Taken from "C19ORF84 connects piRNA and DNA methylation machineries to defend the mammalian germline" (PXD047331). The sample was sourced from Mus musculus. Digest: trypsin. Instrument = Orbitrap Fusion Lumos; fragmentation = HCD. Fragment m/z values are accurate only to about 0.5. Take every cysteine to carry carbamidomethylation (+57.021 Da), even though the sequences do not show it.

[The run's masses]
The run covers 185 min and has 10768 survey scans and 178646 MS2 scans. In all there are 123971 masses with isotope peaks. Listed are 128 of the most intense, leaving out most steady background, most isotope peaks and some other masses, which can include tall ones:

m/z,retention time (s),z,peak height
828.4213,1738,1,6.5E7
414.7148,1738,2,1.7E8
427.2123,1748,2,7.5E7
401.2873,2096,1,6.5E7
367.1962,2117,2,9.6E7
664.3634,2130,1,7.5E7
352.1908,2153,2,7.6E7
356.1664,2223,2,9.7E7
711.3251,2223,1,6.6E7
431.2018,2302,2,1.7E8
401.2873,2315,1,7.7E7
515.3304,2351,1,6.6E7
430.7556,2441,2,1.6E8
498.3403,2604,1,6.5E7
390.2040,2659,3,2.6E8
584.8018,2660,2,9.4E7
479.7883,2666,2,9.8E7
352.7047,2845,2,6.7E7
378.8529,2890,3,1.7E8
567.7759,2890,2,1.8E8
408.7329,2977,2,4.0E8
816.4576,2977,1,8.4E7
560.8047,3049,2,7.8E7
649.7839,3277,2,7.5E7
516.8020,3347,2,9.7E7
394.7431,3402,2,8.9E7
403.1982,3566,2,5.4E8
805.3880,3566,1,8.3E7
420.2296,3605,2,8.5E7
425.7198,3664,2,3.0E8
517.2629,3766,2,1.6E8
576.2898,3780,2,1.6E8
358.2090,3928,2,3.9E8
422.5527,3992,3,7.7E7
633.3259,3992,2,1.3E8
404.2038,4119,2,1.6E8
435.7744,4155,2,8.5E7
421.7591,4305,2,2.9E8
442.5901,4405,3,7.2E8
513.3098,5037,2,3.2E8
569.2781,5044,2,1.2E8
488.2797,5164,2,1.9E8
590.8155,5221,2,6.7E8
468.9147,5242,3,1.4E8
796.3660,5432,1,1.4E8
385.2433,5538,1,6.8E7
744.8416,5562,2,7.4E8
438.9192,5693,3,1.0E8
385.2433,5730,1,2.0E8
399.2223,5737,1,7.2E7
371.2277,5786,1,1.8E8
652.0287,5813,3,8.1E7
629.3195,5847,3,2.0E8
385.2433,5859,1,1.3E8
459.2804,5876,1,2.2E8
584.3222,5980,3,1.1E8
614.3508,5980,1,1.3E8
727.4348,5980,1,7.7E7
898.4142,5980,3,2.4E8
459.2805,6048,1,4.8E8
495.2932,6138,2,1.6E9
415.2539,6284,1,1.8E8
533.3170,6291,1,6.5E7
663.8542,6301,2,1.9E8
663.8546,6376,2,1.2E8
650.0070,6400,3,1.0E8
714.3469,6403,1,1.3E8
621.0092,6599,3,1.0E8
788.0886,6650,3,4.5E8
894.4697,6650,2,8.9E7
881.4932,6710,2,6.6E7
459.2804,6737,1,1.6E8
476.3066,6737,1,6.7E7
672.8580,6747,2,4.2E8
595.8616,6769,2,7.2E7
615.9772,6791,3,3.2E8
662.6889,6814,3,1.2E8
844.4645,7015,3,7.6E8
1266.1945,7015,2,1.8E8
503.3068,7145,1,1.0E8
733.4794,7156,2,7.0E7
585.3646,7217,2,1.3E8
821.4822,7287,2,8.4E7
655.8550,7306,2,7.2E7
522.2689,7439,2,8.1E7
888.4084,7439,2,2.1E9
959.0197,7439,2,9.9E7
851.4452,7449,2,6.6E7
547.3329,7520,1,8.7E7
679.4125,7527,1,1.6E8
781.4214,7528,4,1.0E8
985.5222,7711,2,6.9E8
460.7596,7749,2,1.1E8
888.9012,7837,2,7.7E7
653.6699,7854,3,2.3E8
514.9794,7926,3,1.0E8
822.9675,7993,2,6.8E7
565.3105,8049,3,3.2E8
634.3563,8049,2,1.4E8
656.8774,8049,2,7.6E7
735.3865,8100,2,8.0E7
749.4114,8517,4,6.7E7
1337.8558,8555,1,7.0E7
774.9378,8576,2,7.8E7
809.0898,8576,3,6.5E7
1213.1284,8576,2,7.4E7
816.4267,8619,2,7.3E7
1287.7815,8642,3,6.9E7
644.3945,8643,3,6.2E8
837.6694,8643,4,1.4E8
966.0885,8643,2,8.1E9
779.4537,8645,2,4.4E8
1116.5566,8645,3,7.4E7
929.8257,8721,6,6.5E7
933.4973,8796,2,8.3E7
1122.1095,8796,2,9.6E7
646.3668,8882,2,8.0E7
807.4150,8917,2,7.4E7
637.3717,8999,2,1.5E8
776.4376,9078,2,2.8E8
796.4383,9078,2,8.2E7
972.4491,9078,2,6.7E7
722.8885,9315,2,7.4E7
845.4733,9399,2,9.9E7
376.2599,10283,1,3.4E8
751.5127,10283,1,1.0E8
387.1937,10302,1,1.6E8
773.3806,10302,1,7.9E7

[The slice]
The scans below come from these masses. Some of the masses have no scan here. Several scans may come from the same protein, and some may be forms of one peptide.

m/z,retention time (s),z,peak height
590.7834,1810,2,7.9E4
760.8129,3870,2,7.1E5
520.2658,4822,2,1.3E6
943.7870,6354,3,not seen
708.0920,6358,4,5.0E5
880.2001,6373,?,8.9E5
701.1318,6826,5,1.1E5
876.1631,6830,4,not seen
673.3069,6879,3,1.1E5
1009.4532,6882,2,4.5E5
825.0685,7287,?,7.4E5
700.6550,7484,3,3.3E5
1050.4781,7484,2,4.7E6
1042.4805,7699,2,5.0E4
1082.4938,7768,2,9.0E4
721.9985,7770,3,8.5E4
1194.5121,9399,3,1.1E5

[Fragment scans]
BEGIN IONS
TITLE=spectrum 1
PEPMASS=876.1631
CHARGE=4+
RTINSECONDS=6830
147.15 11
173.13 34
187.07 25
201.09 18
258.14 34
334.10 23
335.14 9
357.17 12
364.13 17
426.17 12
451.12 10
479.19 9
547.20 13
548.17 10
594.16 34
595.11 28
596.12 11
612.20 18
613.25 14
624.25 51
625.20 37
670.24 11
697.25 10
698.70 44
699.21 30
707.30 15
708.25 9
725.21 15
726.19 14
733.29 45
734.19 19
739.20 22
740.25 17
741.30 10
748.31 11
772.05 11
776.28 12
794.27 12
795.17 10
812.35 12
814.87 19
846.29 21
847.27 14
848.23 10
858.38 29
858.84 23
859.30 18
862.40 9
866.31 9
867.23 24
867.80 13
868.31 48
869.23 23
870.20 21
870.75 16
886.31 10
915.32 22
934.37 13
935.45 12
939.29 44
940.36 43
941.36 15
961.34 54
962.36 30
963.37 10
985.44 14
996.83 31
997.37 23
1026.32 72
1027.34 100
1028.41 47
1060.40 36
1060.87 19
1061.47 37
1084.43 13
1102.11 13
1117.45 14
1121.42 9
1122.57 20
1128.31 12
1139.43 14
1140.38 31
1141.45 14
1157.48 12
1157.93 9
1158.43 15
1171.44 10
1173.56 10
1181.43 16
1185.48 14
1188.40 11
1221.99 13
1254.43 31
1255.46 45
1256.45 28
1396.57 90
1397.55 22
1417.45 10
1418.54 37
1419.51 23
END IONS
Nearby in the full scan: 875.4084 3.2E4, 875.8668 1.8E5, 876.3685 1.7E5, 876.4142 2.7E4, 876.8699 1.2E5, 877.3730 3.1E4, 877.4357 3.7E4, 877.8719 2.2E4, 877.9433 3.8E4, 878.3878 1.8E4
Annotated peaks:
- y(4)+, 547.20
- y(5)+, 733.29
- y(6)+, 846.29
- y(7)+, 961.34
- y(8)+, 1060.40
- y(9)+, 1188.40
- b(2)+, 201.09
- b(3)+, 364.13
- b(16)++, 934.37
- b(20)++, 1157.48
- y(9)-NH3+, 1171.44
- a(2)+, 173.13
- y(5)+ M+1, 734.19
- y(6)+ M+1, 847.27
- y(7)+ M+1, 962.36
Call: TVYTGIDHHWKDPVFATCGQQVDIWDEQR
Conf.: fairly confident
From: DDB1- and CUL4-associated factor 13 (Dcaf13, Q6PAC3)

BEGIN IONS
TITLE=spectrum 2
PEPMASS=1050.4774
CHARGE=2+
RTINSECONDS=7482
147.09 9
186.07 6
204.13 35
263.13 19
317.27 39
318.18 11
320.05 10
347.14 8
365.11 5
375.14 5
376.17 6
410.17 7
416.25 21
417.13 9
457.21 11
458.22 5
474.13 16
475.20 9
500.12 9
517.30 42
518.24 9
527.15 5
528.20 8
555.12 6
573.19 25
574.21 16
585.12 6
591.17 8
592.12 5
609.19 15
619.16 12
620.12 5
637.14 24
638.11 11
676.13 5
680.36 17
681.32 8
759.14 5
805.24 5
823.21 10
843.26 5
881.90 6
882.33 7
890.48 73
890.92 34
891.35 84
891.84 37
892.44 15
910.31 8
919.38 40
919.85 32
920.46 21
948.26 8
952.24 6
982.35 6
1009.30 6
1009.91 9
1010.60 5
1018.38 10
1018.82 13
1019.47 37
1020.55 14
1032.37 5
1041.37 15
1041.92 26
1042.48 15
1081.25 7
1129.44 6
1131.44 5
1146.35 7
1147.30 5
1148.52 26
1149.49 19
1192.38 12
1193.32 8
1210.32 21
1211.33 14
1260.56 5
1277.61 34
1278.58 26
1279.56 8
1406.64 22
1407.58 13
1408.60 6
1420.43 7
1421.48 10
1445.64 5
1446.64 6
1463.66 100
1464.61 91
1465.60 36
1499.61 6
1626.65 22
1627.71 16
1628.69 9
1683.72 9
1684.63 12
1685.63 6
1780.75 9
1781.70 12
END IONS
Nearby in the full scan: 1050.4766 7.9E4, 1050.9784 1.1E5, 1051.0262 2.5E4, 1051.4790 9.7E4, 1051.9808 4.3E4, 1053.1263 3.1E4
Annotated peaks:
- y(1)+, 147.09
- y(2)+, 204.13
- y(3)+, 317.27
- y(4)+, 416.25
- y(5)+, 517.30
- y(6)+, 680.36
- y(8)+, 890.48
- y(9)+, 1019.47
- y(10)+, 1148.52
- y(11)+, 1277.61
- y(12)+, 1406.64
- y(13)+, 1463.66
- y(14)+, 1626.65
- y(15)+, 1683.72
- y(16)+, 1780.75
- y(16)++, 891.35
- y(17)++, 919.38
- b(2)+, 263.13
- b(3)+, 320.05
- b(4)+, 417.13
- b(5)+, 474.13
- b(6)+, 637.14
- b(8)+, 823.21
- b(9)+, 952.24
- b(10)+, 1081.25
- b(11)+, 1210.32
- b(13)+, 1420.43
- b(15)+, 1684.63
- y(2)-H2O+, 186.07
- y(10)-NH3+, 1131.44
- y(11)-NH3+, 1260.56
- y(13)-H2O+, 1445.64
- y(13)-NH3+, 1446.64
- y(16)-H2O++, 881.90
- b(6)-H2O+, 619.16
- b(7)-H2O+, 676.13
- b(8)-H2O+, 805.24
- b(11)-H2O+, 1192.38
- a(6)+, 609.19
- precursor-H2O++, 1041.37
- y(5)+ M+1, 518.24
- b(6)+ M+1, 638.11
- y(6)+ M+1, 681.32
- y(9)+ M+1, 1020.55
- y(10)+ M+1, 1149.49
- b(11)-H2O+ M+1, 1193.32
- b(11)+ M+1, 1211.33
- y(11)+ M+1, 1278.58
- y(12)+ M+1, 1407.58
- y(13)+ M+1, 1464.61
- y(14)+ M+1, 1627.71
- b(15)+ M+1, 1685.63
Call: M(+15.99)DGPGYGEEEEPLYTVLGK
Conf.: confident
From: DDB1- and CUL4-associated factor 13 (Dcaf13, Q6PAC3)

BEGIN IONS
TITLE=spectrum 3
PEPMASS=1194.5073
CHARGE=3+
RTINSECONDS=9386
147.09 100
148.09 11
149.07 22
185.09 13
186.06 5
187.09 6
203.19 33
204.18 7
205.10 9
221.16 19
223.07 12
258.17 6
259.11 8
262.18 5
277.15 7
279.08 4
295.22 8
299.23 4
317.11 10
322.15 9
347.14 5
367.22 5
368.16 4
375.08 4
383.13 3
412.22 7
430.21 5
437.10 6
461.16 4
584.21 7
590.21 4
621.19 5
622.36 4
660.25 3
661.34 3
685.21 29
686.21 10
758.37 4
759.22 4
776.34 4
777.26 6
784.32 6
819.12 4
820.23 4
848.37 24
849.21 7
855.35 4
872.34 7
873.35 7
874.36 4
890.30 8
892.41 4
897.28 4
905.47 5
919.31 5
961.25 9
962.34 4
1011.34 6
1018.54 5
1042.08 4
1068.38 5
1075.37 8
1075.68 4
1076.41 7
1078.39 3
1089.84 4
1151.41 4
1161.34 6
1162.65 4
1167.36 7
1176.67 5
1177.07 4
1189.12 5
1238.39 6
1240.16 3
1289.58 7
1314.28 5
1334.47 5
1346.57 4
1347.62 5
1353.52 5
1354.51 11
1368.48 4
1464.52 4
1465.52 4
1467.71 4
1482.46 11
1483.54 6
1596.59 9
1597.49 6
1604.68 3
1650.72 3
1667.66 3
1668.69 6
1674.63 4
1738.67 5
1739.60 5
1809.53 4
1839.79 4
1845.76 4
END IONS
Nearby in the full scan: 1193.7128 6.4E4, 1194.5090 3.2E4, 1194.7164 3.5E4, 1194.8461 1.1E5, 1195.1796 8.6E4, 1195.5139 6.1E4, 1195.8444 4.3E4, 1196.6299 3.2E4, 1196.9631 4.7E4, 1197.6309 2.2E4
Annotated peaks:
- y(2)+, 322.15
- y(3)+, 437.10
- y(4)+, 584.21
- y(5)+, 685.21
- y(6)+, 848.37
- y(7)+, 961.25
- y(8)+, 1075.37
- y(9)+, 1238.39
- y(10)+, 1353.52
- y(11)+, 1482.46
- y(12)+, 1596.59
- y(13)+, 1667.66
- y(14)+, 1738.67
- y(15)+, 1839.79
- y(22)++, 1346.57
- b(3)+, 317.11
- b(4)+, 430.21
- b(5)+, 590.21
- b(6)+, 776.34
- b(7)+, 890.30
- b(11)+, 1334.47
- b(4)-H2O+, 412.22
- b(7)-NH3+, 873.35
- y(5)+ M+1, 686.21
- y(6)+ M+1, 849.21
- b(7)-NH3+ M+1, 874.36
- y(7)+ M+1, 962.34
- y(11)+ M+1, 1483.54
- y(12)+ M+1, 1597.49
- y(14)+ M+1, 1739.60
Call: TNTICWNPM(+15.99)EAFNFTAANEDYNLYTFDM(+15.99)R
Conf.: confident
From: DDB1- and CUL4-associated factor 13 (Dcaf13, Q6PAC3)

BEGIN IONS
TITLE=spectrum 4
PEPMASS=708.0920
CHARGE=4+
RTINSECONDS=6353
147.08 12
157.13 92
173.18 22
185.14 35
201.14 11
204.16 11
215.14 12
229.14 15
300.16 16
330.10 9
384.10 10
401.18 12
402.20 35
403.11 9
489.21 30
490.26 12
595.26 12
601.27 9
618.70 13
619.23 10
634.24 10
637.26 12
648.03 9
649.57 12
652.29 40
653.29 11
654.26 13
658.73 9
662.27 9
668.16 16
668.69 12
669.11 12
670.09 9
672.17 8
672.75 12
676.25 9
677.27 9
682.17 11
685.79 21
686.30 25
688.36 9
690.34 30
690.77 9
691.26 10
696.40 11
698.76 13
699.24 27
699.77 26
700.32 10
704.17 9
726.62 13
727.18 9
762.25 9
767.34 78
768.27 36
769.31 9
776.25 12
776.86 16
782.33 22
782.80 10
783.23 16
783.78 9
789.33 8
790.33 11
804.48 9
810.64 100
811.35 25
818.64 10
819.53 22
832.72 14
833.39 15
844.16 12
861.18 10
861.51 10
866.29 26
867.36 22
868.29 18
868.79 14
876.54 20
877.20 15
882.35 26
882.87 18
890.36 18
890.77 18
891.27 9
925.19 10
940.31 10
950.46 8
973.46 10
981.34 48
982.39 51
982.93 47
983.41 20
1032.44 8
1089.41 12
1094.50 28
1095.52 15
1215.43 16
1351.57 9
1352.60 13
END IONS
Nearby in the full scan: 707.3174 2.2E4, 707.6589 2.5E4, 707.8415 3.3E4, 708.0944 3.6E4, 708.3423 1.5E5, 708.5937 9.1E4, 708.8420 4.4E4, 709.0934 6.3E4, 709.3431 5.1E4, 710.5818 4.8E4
Annotated peaks:
- y(1)+, 147.08
- y(2)+, 204.16
- y(4)+, 402.20
- y(5)+, 489.21
- y(6)+, 652.29
- y(7)+, 767.34
- y(8)+, 866.29
- y(9)+, 981.34
- y(10)+, 1094.50
- y(13)++, 676.25
- y(22)+++, 810.64
- b(2)+, 185.14
- b(3)+, 300.16
- b(4)+, 401.18
- b(18)++, 982.39
- b(19)++, 1032.44
- b(20)++, 1089.41
- y(6)-H2O+, 634.24
- a(2)+, 157.13
- b(17)++ or y(17)++, 925.19
- y(13)+ or a(12)+, 1351.57
- y(4)+ M+1, 403.11
- y(5)+ M+1, 490.26
- y(6)+ M+1, 653.29
- y(7)+ M+1, 768.27
- y(10)+ M+1, 1095.52
Call: ALDTPVM(+15.99)VHM(+15.99)DHVSAVLDVDYSPTGK
Conf.: confident
From: DDB1- and CUL4-associated factor 13 (Dcaf13, Q6PAC3)

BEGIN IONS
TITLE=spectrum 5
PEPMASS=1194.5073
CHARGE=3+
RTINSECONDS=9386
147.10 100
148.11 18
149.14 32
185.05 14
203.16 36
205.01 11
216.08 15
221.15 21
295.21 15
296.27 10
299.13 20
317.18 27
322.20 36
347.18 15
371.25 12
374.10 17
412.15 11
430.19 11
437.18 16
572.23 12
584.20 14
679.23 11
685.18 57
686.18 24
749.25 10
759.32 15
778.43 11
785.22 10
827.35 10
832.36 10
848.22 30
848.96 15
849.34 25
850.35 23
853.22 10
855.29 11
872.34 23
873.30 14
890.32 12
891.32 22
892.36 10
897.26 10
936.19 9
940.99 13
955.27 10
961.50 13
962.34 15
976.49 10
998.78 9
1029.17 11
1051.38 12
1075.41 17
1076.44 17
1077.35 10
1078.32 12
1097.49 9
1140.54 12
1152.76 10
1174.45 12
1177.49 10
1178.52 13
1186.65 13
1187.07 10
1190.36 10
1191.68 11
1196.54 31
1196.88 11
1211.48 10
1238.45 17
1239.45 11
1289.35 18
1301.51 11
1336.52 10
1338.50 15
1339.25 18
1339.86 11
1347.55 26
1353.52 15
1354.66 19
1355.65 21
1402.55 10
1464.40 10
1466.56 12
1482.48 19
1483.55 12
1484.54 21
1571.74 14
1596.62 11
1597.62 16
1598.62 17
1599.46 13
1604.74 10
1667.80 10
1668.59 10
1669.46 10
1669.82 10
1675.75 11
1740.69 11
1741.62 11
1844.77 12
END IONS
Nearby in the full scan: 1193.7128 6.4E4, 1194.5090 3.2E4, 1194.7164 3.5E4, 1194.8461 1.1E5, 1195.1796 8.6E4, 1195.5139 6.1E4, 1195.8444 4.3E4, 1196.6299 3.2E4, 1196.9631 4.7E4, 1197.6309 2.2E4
Same precursor as scan 3 and at about the same time. The peaks in common include scan 3's y(5)+, y(6)+, y(7)+, y(8)+, y(9)+, y(10)+, y(11)+ and y(12)+.
Annotated peaks:
- y(2)+, 322.20
- y(3)+, 437.18
- y(4)+, 584.20
- y(5)+, 685.18
- y(6)+, 848.22
- y(7)+, 961.50
- y(8)+, 1075.41
- y(9)+, 1238.45
- y(10)+, 1353.52
- y(11)+, 1482.48
- y(12)+, 1596.62
- y(17)++, 1051.38
- y(28)++, 1740.69
- b(2)+, 216.08
- b(3)+, 317.18
- b(4)+, 430.19
- b(7)+, 890.32
- b(4)-H2O+, 412.15
- b(7)-H2O+ or b(14)++, 872.34
- y(5)+ M+1, 686.18
- y(9)+ M+1, 1239.45
- y(11)+ M+1, 1483.55
Call: TNTICWNPM(+15.99)EAFNFTAANEDYNLYTFDM(+15.99)R
Conf.: confident
From: DDB1- and CUL4-associated factor 13 (Dcaf13, Q6PAC3)

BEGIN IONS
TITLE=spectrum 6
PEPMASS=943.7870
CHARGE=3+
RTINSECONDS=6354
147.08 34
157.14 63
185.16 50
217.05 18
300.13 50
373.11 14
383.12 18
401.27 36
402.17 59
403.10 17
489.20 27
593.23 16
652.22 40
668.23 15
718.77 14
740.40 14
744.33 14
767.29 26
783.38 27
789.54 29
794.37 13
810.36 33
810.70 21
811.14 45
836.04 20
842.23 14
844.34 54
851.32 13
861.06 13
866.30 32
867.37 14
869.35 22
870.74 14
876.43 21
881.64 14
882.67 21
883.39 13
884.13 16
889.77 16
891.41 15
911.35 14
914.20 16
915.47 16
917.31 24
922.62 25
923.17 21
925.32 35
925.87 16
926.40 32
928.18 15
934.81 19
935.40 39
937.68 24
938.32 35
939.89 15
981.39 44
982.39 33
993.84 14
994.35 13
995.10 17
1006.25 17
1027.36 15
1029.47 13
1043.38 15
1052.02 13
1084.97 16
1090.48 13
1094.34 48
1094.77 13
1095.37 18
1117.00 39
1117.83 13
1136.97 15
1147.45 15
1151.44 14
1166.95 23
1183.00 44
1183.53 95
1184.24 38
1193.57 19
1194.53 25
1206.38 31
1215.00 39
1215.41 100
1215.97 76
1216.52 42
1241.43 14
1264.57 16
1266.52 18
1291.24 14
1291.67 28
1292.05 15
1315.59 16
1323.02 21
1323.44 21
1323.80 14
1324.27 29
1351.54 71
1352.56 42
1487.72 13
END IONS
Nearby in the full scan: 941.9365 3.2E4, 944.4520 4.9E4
Same neutral mass as scan 4, in a different charge state and at about the same time. The peaks in common include scan 4's y(1)+, y(4)+, y(5)+, y(6)+, y(7)+, y(8)+, y(9)+ and y(10)+.
Annotated peaks:
- y(1)+, 147.08
- y(4)+, 402.17
- y(5)+, 489.20
- y(6)+, 652.22
- y(7)+, 767.29
- y(8)+, 866.30
- y(9)+, 981.39
- y(10)+, 1094.34
- y(11)+, 1193.57
- y(12)+, 1264.57
- y(13)+, 1351.54
- y(15)++, 794.37
- y(17)++, 925.87
- y(18)++, 993.84
- y(19)++, 1043.38
- y(20)++, 1117.00
- y(21)++, 1166.95
- y(22)++, 1215.41
- y(23)+++, 844.34
- y(24)++, 1323.44
- y(24)+++, 882.67
- b(2)+, 185.16
- b(3)+, 300.13
- b(4)+, 401.27
- b(7)+, 744.33
- b(14)++, 783.38
- b(4)-H2O+, 383.12
- a(2)+, 157.14
- y(4)+ M+1, 403.10
- y(8)+ M+1, 867.37
- y(13)+ M+1, 1352.56
Call: ALDTPVM(+15.99)VHM(+15.99)DHVSAVLDVDYSPTGK
Conf.: confident
From: DDB1- and CUL4-associated factor 13 (Dcaf13, Q6PAC3)

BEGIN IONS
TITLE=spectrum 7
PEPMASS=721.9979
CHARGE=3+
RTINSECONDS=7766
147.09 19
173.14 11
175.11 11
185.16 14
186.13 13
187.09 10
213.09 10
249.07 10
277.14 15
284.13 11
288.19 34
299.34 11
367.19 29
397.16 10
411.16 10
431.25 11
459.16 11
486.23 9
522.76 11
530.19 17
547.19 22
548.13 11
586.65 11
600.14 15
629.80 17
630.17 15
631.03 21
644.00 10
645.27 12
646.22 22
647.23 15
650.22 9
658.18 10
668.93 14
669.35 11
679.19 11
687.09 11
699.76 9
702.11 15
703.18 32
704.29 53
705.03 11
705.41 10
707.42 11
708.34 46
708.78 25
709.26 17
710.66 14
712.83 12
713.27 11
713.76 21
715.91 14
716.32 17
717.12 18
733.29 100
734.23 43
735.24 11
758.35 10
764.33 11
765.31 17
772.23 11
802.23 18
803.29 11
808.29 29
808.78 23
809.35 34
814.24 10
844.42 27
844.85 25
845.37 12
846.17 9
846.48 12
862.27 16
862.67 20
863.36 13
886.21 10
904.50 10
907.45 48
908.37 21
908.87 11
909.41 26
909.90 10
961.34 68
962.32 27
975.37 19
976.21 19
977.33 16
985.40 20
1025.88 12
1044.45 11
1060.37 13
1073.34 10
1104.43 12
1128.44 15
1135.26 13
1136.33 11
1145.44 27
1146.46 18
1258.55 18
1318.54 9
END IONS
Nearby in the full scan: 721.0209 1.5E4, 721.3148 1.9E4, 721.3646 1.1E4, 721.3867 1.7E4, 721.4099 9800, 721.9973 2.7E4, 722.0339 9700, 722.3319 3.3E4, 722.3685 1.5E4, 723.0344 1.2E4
Relative to scan 1, the neutral mass is about 1337.65 Da lighter. Shared peaks include scan 1's y(4)+, y(5)+, y(6)+, y(7)+ and y(8)+.
Annotated peaks:
- y(1)+, 175.11
- y(4)+, 547.19
- y(5)+, 733.29
- y(6)+, 846.48
- y(7)+, 961.34
- y(8)+, 1060.37
- b(2)+, 213.09
- b(4)+, 459.16
- b(5)+, 530.19
- b(10)+, 1104.43
- b(12)+, 1318.54
- b(14)++, 809.35
- a(3)+, 284.13
- y(4)+ M+1, 548.13
- y(5)+ M+1, 734.23
- y(7)+ M+1, 962.32
Call: DPVFATCGQQVDIWDEQR
Conf.: confident
From: DDB1- and CUL4-associated factor 13 (Dcaf13, Q6PAC3)

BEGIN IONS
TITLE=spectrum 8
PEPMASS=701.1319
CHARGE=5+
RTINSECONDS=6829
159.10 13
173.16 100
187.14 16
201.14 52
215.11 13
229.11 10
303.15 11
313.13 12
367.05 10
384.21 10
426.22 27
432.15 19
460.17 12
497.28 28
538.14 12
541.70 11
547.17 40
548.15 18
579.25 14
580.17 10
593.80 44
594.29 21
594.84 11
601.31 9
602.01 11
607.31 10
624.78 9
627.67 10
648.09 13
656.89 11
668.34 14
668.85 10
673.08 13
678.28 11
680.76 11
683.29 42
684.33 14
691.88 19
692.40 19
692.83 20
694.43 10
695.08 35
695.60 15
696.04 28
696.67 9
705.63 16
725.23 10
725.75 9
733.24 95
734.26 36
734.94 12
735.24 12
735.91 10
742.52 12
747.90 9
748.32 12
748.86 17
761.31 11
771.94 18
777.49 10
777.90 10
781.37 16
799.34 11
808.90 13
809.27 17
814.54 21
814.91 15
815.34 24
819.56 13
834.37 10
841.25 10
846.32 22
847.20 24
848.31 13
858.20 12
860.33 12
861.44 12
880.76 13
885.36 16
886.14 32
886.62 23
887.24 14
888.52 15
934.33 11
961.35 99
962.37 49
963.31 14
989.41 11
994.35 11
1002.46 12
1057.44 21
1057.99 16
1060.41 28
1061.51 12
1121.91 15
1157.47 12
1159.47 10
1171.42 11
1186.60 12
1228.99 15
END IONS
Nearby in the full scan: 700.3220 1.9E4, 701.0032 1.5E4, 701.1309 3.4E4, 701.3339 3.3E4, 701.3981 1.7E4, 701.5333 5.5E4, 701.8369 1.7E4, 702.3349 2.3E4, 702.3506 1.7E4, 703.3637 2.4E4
The same neutral mass as scan 1, in a different charge state and at about the same time. The peaks in common include that scan's b(2)+, b(16)++, b(20)++, y(4)+, y(5)+, y(6)+, y(7)+ and y(8)+.
Annotated peaks:
- y(2)+, 303.15
- y(3)+, 432.15
- y(4)+, 547.17
- y(5)+, 733.24
- y(6)+, 846.32
- y(7)+, 961.35
- y(8)+, 1060.41
- b(2)+, 201.14
- b(16)++, 934.33
- b(20)++, 1157.47
- b(23)+++, 886.14
- y(9)-NH3+, 1171.42
- a(2)+, 173.16
- a(6)+, 607.31
- immonium W, 159.10
- y(4)+ M+1, 548.15
- y(5)+ M+1, 734.26
- y(7)+ M+1, 962.37
- y(8)+ M+1, 1061.51
Call: TVYTGIDHHWKDPVFATCGQQVDIWDEQR
Conf.: fairly confident
From: DDB1- and CUL4-associated factor 13 (Dcaf13, Q6PAC3)

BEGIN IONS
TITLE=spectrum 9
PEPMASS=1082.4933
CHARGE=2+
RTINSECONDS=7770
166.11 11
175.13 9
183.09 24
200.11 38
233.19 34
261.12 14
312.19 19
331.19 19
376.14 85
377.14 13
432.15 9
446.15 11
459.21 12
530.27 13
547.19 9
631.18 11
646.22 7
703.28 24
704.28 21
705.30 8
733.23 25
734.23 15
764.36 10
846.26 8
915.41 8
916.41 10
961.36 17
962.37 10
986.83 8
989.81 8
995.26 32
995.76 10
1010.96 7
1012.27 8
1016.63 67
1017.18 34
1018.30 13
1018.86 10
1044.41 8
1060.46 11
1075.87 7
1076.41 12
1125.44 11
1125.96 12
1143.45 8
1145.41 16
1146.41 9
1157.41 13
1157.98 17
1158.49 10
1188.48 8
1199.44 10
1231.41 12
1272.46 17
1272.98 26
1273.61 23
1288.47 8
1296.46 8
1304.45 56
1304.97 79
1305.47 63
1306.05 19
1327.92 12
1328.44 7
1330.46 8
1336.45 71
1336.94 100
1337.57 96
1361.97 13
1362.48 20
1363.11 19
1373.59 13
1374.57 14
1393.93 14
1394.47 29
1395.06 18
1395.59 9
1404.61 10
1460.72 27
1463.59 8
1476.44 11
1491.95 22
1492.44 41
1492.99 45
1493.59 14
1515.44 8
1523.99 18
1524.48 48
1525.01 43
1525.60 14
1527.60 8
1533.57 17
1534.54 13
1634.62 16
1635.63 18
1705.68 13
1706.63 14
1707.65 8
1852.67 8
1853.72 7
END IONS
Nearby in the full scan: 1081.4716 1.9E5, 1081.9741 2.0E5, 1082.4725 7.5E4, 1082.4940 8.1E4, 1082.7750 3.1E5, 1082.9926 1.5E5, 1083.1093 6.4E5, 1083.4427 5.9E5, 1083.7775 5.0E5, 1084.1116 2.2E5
Same neutral mass as scan 7, at another charge and at about the same time. Recurring here: that scan's b(4)+, b(5)+, y(1)+, y(4)+, y(5)+, y(6)+, y(7)+ and y(8)+.
Annotated peaks:
- y(1)+, 175.13
- y(3)+, 432.15
- y(4)+, 547.19
- y(5)+, 733.23
- y(6)+, 846.26
- y(7)+, 961.36
- y(8)+, 1060.46
- y(9)+, 1188.48
- y(11)+, 1373.59
- y(12)+, 1533.57
- y(13)+, 1634.62
- y(14)+, 1705.68
- y(15)+, 1852.67
- b(3)+, 312.19
- b(4)+, 459.21
- b(5)+, 530.27
- b(6)+, 631.18
- y(12)-H2O+, 1515.44
- y(5)+ M+1, 734.23
- y(7)+ M+1, 962.37
- y(11)+ M+1, 1374.57
- y(12)+ M+1, 1534.54
- y(13)+ M+1, 1635.63
- y(14)+ M+1, 1706.63
- y(15)+ M+1, 1853.72
Call: DPVFATCGQQVDIWDEQR
Conf.: fairly confident
From: DDB1- and CUL4-associated factor 13 (Dcaf13, Q6PAC3)

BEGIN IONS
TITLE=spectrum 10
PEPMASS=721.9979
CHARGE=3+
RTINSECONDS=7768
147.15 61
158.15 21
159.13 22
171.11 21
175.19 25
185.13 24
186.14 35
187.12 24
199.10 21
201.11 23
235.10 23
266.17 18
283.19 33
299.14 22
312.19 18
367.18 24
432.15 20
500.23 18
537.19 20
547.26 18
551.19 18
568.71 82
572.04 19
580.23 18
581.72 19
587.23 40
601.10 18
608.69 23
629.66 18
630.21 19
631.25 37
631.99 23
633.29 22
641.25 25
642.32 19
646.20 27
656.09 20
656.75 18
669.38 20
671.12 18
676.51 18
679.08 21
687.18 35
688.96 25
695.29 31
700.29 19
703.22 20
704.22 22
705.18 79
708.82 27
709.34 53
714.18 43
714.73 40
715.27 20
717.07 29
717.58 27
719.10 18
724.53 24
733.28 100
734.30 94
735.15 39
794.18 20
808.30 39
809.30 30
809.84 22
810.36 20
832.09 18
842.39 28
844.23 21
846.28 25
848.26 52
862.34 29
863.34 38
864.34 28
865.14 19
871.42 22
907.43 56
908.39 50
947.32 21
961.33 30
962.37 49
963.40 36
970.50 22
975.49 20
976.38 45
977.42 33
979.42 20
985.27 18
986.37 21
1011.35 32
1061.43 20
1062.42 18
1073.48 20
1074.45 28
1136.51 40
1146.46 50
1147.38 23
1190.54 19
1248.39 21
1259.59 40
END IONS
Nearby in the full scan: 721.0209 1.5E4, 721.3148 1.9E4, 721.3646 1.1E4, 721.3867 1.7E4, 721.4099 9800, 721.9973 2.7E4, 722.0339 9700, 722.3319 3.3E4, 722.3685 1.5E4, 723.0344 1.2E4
Same precursor as scan 7 and at about the same time. The peaks in common include that scan's y(1)+, y(4)+, y(5)+, y(6)+ and y(7)+.
Annotated peaks:
- y(1)+, 175.19
- y(3)+, 432.15
- y(4)+, 547.26
- y(5)+, 733.28
- y(6)+, 846.28
- y(7)+, 961.33
- y(11)++, 687.18
- b(3)+, 312.19
- b(6)+, 631.25
- b(8)+, 848.26
- a(2)+, 185.13
- b(9)+ or y(16)++, 976.38
- immonium W, 159.13
Call: DPVFATCGQQVDIWDEQR
Conf.: confident
From: DDB1- and CUL4-associated factor 13 (Dcaf13, Q6PAC3)

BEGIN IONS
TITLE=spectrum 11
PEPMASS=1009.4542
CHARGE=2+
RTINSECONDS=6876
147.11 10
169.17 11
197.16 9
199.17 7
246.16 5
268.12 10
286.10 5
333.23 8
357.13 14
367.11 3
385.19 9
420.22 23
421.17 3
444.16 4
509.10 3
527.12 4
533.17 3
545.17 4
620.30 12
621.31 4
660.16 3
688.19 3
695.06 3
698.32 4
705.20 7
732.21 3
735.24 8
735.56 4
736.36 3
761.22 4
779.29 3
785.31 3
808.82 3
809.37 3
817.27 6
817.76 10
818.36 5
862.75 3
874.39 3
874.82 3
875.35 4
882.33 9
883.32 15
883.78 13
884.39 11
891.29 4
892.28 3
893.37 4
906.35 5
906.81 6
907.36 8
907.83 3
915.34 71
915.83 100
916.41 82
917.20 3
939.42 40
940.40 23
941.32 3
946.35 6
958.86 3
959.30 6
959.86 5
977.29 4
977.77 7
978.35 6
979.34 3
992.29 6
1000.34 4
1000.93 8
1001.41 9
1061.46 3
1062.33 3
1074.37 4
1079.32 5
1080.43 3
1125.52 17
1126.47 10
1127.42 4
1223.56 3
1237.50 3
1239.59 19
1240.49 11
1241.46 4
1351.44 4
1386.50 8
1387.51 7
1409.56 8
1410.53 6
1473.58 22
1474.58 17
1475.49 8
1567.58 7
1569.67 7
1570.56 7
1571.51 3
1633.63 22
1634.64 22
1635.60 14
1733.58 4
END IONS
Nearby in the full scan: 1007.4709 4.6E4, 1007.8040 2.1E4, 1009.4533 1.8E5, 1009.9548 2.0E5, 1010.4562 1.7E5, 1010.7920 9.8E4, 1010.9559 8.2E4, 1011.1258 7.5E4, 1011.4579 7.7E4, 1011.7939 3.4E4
Annotated peaks:
- y(1)+, 147.11
- y(2)+, 246.16
- y(3)+, 333.23
- y(4)+, 420.22
- y(5)+, 533.17
- y(6)+, 620.30
- y(7)+, 735.24
- y(8)+, 882.33
- y(9)+, 939.42
- y(10)+, 1125.52
- y(11)+, 1239.59
- y(12)+, 1386.50
- y(13)+, 1473.58
- y(14)+, 1633.63
- y(14)++, 817.76
- y(16)++, 915.83
- y(17)++, 958.86
- b(3)+, 286.10
- b(4)+, 385.19
- b(5)+, 545.17
- b(7)+, 779.29
- b(8)+, 893.37
- b(9)+, 1079.32
- b(3)-H2O+, 268.12
- b(4)-H2O+, 367.11
- b(5)-H2O+, 527.12
- b(7)-H2O+, 761.22
- b(8)-H2O+, 875.35
- b(9)-H2O+, 1061.46
- a(4)+, 357.13
- precursor-NH3++, 1001.41
- y(4)+ M+1, 421.17
- y(6)+ M+1, 621.31
- y(9)+ M+1, 940.40
- b(9)+ M+1, 1080.43
- y(10)+ M+1, 1126.47
- y(11)+ M+1, 1240.49
- y(12)+ M+1, 1387.51
- y(13)+ M+1, 1474.58
- y(14)+ M+1, 1634.64
Call: TSPVCSM(+15.99)NWGFDSISSVK
Conf.: confident
From: DDB1- and CUL4-associated factor 13 (Dcaf13, Q6PAC3)

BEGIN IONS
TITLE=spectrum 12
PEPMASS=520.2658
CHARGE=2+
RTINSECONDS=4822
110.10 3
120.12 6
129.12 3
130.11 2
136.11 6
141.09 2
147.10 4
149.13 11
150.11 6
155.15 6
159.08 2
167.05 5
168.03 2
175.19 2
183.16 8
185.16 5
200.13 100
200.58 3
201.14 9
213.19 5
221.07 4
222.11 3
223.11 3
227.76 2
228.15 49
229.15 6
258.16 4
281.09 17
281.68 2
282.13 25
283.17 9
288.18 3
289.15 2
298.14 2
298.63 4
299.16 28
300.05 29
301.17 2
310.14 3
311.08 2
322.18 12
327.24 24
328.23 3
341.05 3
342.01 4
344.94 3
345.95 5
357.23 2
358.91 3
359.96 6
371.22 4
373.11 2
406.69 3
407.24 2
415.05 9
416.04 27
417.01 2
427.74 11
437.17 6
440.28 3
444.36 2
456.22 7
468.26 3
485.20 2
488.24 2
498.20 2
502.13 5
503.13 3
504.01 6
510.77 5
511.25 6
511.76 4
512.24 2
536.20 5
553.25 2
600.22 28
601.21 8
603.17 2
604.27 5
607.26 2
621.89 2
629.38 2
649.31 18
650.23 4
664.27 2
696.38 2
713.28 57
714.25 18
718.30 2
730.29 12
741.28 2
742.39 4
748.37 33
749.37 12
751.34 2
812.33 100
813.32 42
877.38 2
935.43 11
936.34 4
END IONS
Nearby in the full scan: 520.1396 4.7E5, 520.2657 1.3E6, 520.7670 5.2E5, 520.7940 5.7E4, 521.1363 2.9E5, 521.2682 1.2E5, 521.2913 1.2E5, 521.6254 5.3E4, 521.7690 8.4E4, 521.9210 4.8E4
Annotated peaks:
- y(1)+, 175.19
- y(2)+, 322.18
- y(3)+, 437.17
- y(4)+, 600.22
- y(5)+, 713.28
- y(6)+, 812.33
- b(2)+, 228.15
- b(3)+, 327.24
- b(4)+, 440.28
- b(3)-NH3+, 310.14
- a(2)+, 200.13
- a(3)+, 299.16
- immonium Y, 136.11
- y(4)+ M+1, 601.21
- y(5)+ M+1, 714.25
- y(6)+ M+1, 813.32
Call: NIVLYDM(+15.99)R
Conf.: confident
From: DDB1- and CUL4-associated factor 13 (Dcaf13, Q6PAC3)

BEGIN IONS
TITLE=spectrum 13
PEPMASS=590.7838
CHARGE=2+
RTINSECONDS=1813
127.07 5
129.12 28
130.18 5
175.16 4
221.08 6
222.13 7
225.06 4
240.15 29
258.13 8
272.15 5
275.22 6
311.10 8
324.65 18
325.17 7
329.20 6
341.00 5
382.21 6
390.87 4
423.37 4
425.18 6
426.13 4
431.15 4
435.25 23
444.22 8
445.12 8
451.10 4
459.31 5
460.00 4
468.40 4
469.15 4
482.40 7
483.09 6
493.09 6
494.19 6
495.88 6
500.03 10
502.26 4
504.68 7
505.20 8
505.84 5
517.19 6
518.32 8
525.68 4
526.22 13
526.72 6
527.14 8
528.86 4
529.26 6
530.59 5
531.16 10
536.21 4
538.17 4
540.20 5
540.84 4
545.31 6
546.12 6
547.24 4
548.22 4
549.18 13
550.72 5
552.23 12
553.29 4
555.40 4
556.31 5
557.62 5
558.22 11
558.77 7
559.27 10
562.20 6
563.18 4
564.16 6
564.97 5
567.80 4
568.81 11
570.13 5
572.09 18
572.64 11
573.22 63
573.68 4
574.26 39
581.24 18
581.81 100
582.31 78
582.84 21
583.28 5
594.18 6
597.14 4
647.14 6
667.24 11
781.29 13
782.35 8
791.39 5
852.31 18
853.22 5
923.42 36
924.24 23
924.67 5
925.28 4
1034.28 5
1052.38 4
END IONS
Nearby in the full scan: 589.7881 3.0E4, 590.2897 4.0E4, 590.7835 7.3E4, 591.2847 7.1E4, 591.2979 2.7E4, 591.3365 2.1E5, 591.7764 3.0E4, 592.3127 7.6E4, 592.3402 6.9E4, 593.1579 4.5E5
Annotated peaks:
- y(2)+, 275.22
- y(4)+, 552.23
- y(5)+, 667.24
- y(6)+, 781.29
- y(7)+, 852.31
- y(8)+, 923.42
- y(9)++, 526.22
- b(2)+, 258.13
- b(3)+, 329.20
- y(1)-H2O+, 129.12
- b(2)-H2O+, 240.15
- b(3)-H2O+, 311.10
- b(4)-H2O+, 382.21
- precursor-H2O++, 581.81
- y(4)+ M+1, 553.29
- y(6)+ M+1, 782.35
- y(7)+ M+1, 853.22
- y(8)+ M+1, 924.24
Call: EKAANDYNQK
Conf.: confident
From: DDB1- and CUL4-associated factor 13 (Dcaf13, Q6PAC3)

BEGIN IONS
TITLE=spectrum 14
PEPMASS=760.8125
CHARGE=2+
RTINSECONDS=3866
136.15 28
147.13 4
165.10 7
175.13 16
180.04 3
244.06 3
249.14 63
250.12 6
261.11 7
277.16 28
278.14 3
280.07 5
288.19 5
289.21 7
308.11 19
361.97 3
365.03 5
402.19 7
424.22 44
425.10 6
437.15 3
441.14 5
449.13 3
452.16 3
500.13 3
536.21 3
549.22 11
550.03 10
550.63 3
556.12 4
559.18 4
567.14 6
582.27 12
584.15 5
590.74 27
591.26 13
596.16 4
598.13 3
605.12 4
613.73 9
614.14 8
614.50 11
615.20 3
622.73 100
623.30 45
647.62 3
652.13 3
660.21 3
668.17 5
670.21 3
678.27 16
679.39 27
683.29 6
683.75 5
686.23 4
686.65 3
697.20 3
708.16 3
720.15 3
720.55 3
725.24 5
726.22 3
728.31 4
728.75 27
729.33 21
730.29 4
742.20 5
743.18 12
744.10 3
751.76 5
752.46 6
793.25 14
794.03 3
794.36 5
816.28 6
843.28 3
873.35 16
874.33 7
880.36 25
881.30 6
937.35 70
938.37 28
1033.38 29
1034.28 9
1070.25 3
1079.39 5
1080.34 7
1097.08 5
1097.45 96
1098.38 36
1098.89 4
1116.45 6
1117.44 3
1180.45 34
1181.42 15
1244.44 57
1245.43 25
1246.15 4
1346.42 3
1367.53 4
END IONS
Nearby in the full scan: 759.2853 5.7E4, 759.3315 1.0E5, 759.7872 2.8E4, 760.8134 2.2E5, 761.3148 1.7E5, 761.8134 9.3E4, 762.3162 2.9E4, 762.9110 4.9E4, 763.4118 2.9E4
Annotated peaks:
- y(1)+, 175.13
- y(2)+, 288.19
- y(3)+, 402.19
- y(5)+, 678.27
- y(6)+, 793.25
- y(7)+, 880.36
- y(8)+, 937.35
- y(9)+, 1097.45
- y(10)+, 1244.44
- y(10)++, 622.73
- y(11)++, 679.39
- b(2)+, 277.16
- b(3)+, 424.22
- b(4)+, 584.15
- b(6)+, 728.31
- b(7)+, 843.28
- b(11)+, 1346.42
- y(5)-H2O+, 660.21
- y(9)-H2O+, 1079.39
- y(10)-H2O++, 613.73
- a(2)+, 249.14
- a(4)+, 556.12
- y(4)+ or y(9)++, 549.22
- precursor-H2O++, 751.76
- b(3)+ M+1, 425.10
- y(7)+ M+1, 881.30
- y(8)+ M+1, 938.37
- y(9)+ M+1, 1098.38
- y(10)+ M+1, 1245.43
Call: YIM(+15.99)CGSDEM(+15.99)NIR
Conf.: confident
From: DDB1- and CUL4-associated factor 13 (Dcaf13, Q6PAC3)

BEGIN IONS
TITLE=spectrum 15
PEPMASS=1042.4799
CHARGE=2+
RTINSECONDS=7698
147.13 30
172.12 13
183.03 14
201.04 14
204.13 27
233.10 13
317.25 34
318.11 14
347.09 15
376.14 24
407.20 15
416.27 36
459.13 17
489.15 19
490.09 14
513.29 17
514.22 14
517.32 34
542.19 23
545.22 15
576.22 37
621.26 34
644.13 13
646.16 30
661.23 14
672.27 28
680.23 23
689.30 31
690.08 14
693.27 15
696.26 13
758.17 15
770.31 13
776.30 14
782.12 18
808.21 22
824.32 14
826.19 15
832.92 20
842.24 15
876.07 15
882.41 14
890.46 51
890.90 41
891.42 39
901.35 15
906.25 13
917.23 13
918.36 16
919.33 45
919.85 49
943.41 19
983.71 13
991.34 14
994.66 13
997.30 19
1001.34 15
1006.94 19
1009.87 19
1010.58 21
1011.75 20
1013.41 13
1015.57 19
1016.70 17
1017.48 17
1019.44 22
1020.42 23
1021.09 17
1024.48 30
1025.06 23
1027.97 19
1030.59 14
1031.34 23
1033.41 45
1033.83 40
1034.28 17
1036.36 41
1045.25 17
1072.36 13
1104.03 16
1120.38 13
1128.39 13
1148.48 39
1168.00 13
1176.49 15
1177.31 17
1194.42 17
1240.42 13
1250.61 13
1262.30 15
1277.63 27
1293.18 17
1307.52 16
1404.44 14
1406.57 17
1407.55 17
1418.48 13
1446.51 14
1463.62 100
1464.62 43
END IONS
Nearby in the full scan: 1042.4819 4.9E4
Against scan 2, the neutral mass is about 15.99 Da lighter. Recurring here: that scan's y(8)+, y(9)+, y(10)+, y(11)+, y(12)+, y(13)+, y(16)++ and y(17)++. Moved by the same mass: scan 2's b(6)+ to 621.26, b(11)+ to 1194.42.
Annotated peaks:
- y(1)+, 147.13
- y(2)+, 204.13
- y(3)+, 317.25
- y(4)+, 416.27
- y(5)+, 517.32
- y(8)+, 890.46
- y(9)+, 1019.44
- y(10)+, 1148.48
- y(11)+, 1277.63
- y(12)+, 1406.57
- y(13)+, 1463.62
- y(16)++, 890.90
- y(17)++, 919.85
- b(6)+, 621.26
- b(11)+, 1194.42
- b(9)-H2O+, 918.36
- b(11)-H2O+, 1176.49
- precursor-H2O++, 1033.41
- y(12)+ M+1, 1407.55
- y(13)+ M+1, 1464.62
Call: MDGPGYGEEEEPLYTVLGK
Conf.: confident
From: DDB1- and CUL4-associated factor 13 (Dcaf13, Q6PAC3)

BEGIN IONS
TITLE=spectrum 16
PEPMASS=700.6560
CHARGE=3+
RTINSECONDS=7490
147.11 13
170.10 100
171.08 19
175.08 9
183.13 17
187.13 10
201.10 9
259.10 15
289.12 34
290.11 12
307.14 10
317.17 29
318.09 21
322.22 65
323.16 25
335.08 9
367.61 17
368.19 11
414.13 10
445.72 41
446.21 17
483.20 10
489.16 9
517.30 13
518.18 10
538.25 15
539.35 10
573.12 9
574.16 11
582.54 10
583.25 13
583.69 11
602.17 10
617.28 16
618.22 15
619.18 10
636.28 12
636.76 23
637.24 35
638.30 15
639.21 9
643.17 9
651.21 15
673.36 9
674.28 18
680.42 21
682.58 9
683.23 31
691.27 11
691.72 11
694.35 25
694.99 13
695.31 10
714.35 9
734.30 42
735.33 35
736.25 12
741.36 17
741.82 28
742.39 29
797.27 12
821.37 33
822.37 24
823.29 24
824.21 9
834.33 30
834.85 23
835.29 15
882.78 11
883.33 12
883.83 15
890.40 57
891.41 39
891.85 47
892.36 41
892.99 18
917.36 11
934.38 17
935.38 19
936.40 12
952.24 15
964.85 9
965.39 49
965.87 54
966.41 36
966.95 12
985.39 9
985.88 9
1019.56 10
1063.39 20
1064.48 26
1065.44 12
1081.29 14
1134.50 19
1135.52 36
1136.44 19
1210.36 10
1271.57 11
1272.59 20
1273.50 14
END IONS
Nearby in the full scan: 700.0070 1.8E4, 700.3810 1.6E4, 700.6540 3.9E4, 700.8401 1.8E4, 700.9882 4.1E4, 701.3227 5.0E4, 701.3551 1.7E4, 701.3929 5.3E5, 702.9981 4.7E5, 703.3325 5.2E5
Same neutral mass as scan 2, at another charge and at about the same time. The peaks in common include that scan's b(10)+, b(11)+, y(1)+, y(3)+, y(5)+, y(6)+, y(8)+ and y(9)+.
Annotated peaks:
- y(1)+, 147.11
- y(3)+, 317.17
- y(5)+, 517.30
- y(6)+, 680.42
- y(8)+, 890.40
- y(8)++, 445.72
- y(9)+, 1019.56
- b(6)+, 637.24
- b(7)+, 694.35
- b(9)+, 952.24
- b(10)+, 1081.29
- b(11)+, 1210.36
- b(16)++, 892.36
- y(2)-NH3+, 187.13
- b(6)+ M+1, 638.30
- y(8)+ M+1, 891.41
Call: M(+15.99)DGPGYGEEEEPLYTVLGK
Conf.: confident
From: DDB1- and CUL4-associated factor 13 (Dcaf13, Q6PAC3)

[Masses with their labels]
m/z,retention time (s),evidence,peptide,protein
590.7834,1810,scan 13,EKAANDYNQK,Dcaf13
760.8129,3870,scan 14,YIM(+15.99)CGSDEM(+15.99)NIR,Dcaf13
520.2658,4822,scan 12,NIVLYDM(+15.99)R,Dcaf13
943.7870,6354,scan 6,ALDTPVM(+15.99)VHM(+15.99)DHVSAVLDVDYSPTGK,Dcaf13
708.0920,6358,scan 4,ALDTPVM(+15.99)VHM(+15.99)DHVSAVLDVDYSPTGK,Dcaf13
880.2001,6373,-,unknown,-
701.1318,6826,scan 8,TVYTGIDHHWKDPVFATCGQQVDIWDEQR,Dcaf13
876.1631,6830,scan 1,TVYTGIDHHWKDPVFATCGQQVDIWDEQR,Dcaf13
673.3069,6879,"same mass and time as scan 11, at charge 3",TSPVCSM(+15.99)NWGFDSISSVK,Dcaf13
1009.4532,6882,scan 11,TSPVCSM(+15.99)NWGFDSISSVK,Dcaf13
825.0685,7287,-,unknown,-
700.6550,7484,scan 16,M(+15.99)DGPGYGEEEEPLYTVLGK,Dcaf13
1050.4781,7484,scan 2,M(+15.99)DGPGYGEEEEPLYTVLGK,Dcaf13
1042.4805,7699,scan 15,MDGPGYGEEEEPLYTVLGK,Dcaf13
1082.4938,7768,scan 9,DPVFATCGQQVDIWDEQR,Dcaf13
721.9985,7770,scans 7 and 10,DPVFATCGQQVDIWDEQR,Dcaf13
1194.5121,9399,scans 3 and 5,TNTICWNPM(+15.99)EAFNFTAANEDYNLYTFDM(+15.99)R,Dcaf13

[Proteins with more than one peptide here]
- Scans 1, 2, 3, 4, 5, 6, 7, 8, 9, 10, 11, 12, 13, 14, 15 and 16: 9 peptides of DDB1- and CUL4-associated factor 13 (Dcaf13, Q6PAC3). These scans cover residues 138-203, 220-227, 241-295, 339-350 and 367-376 of its 445 residues.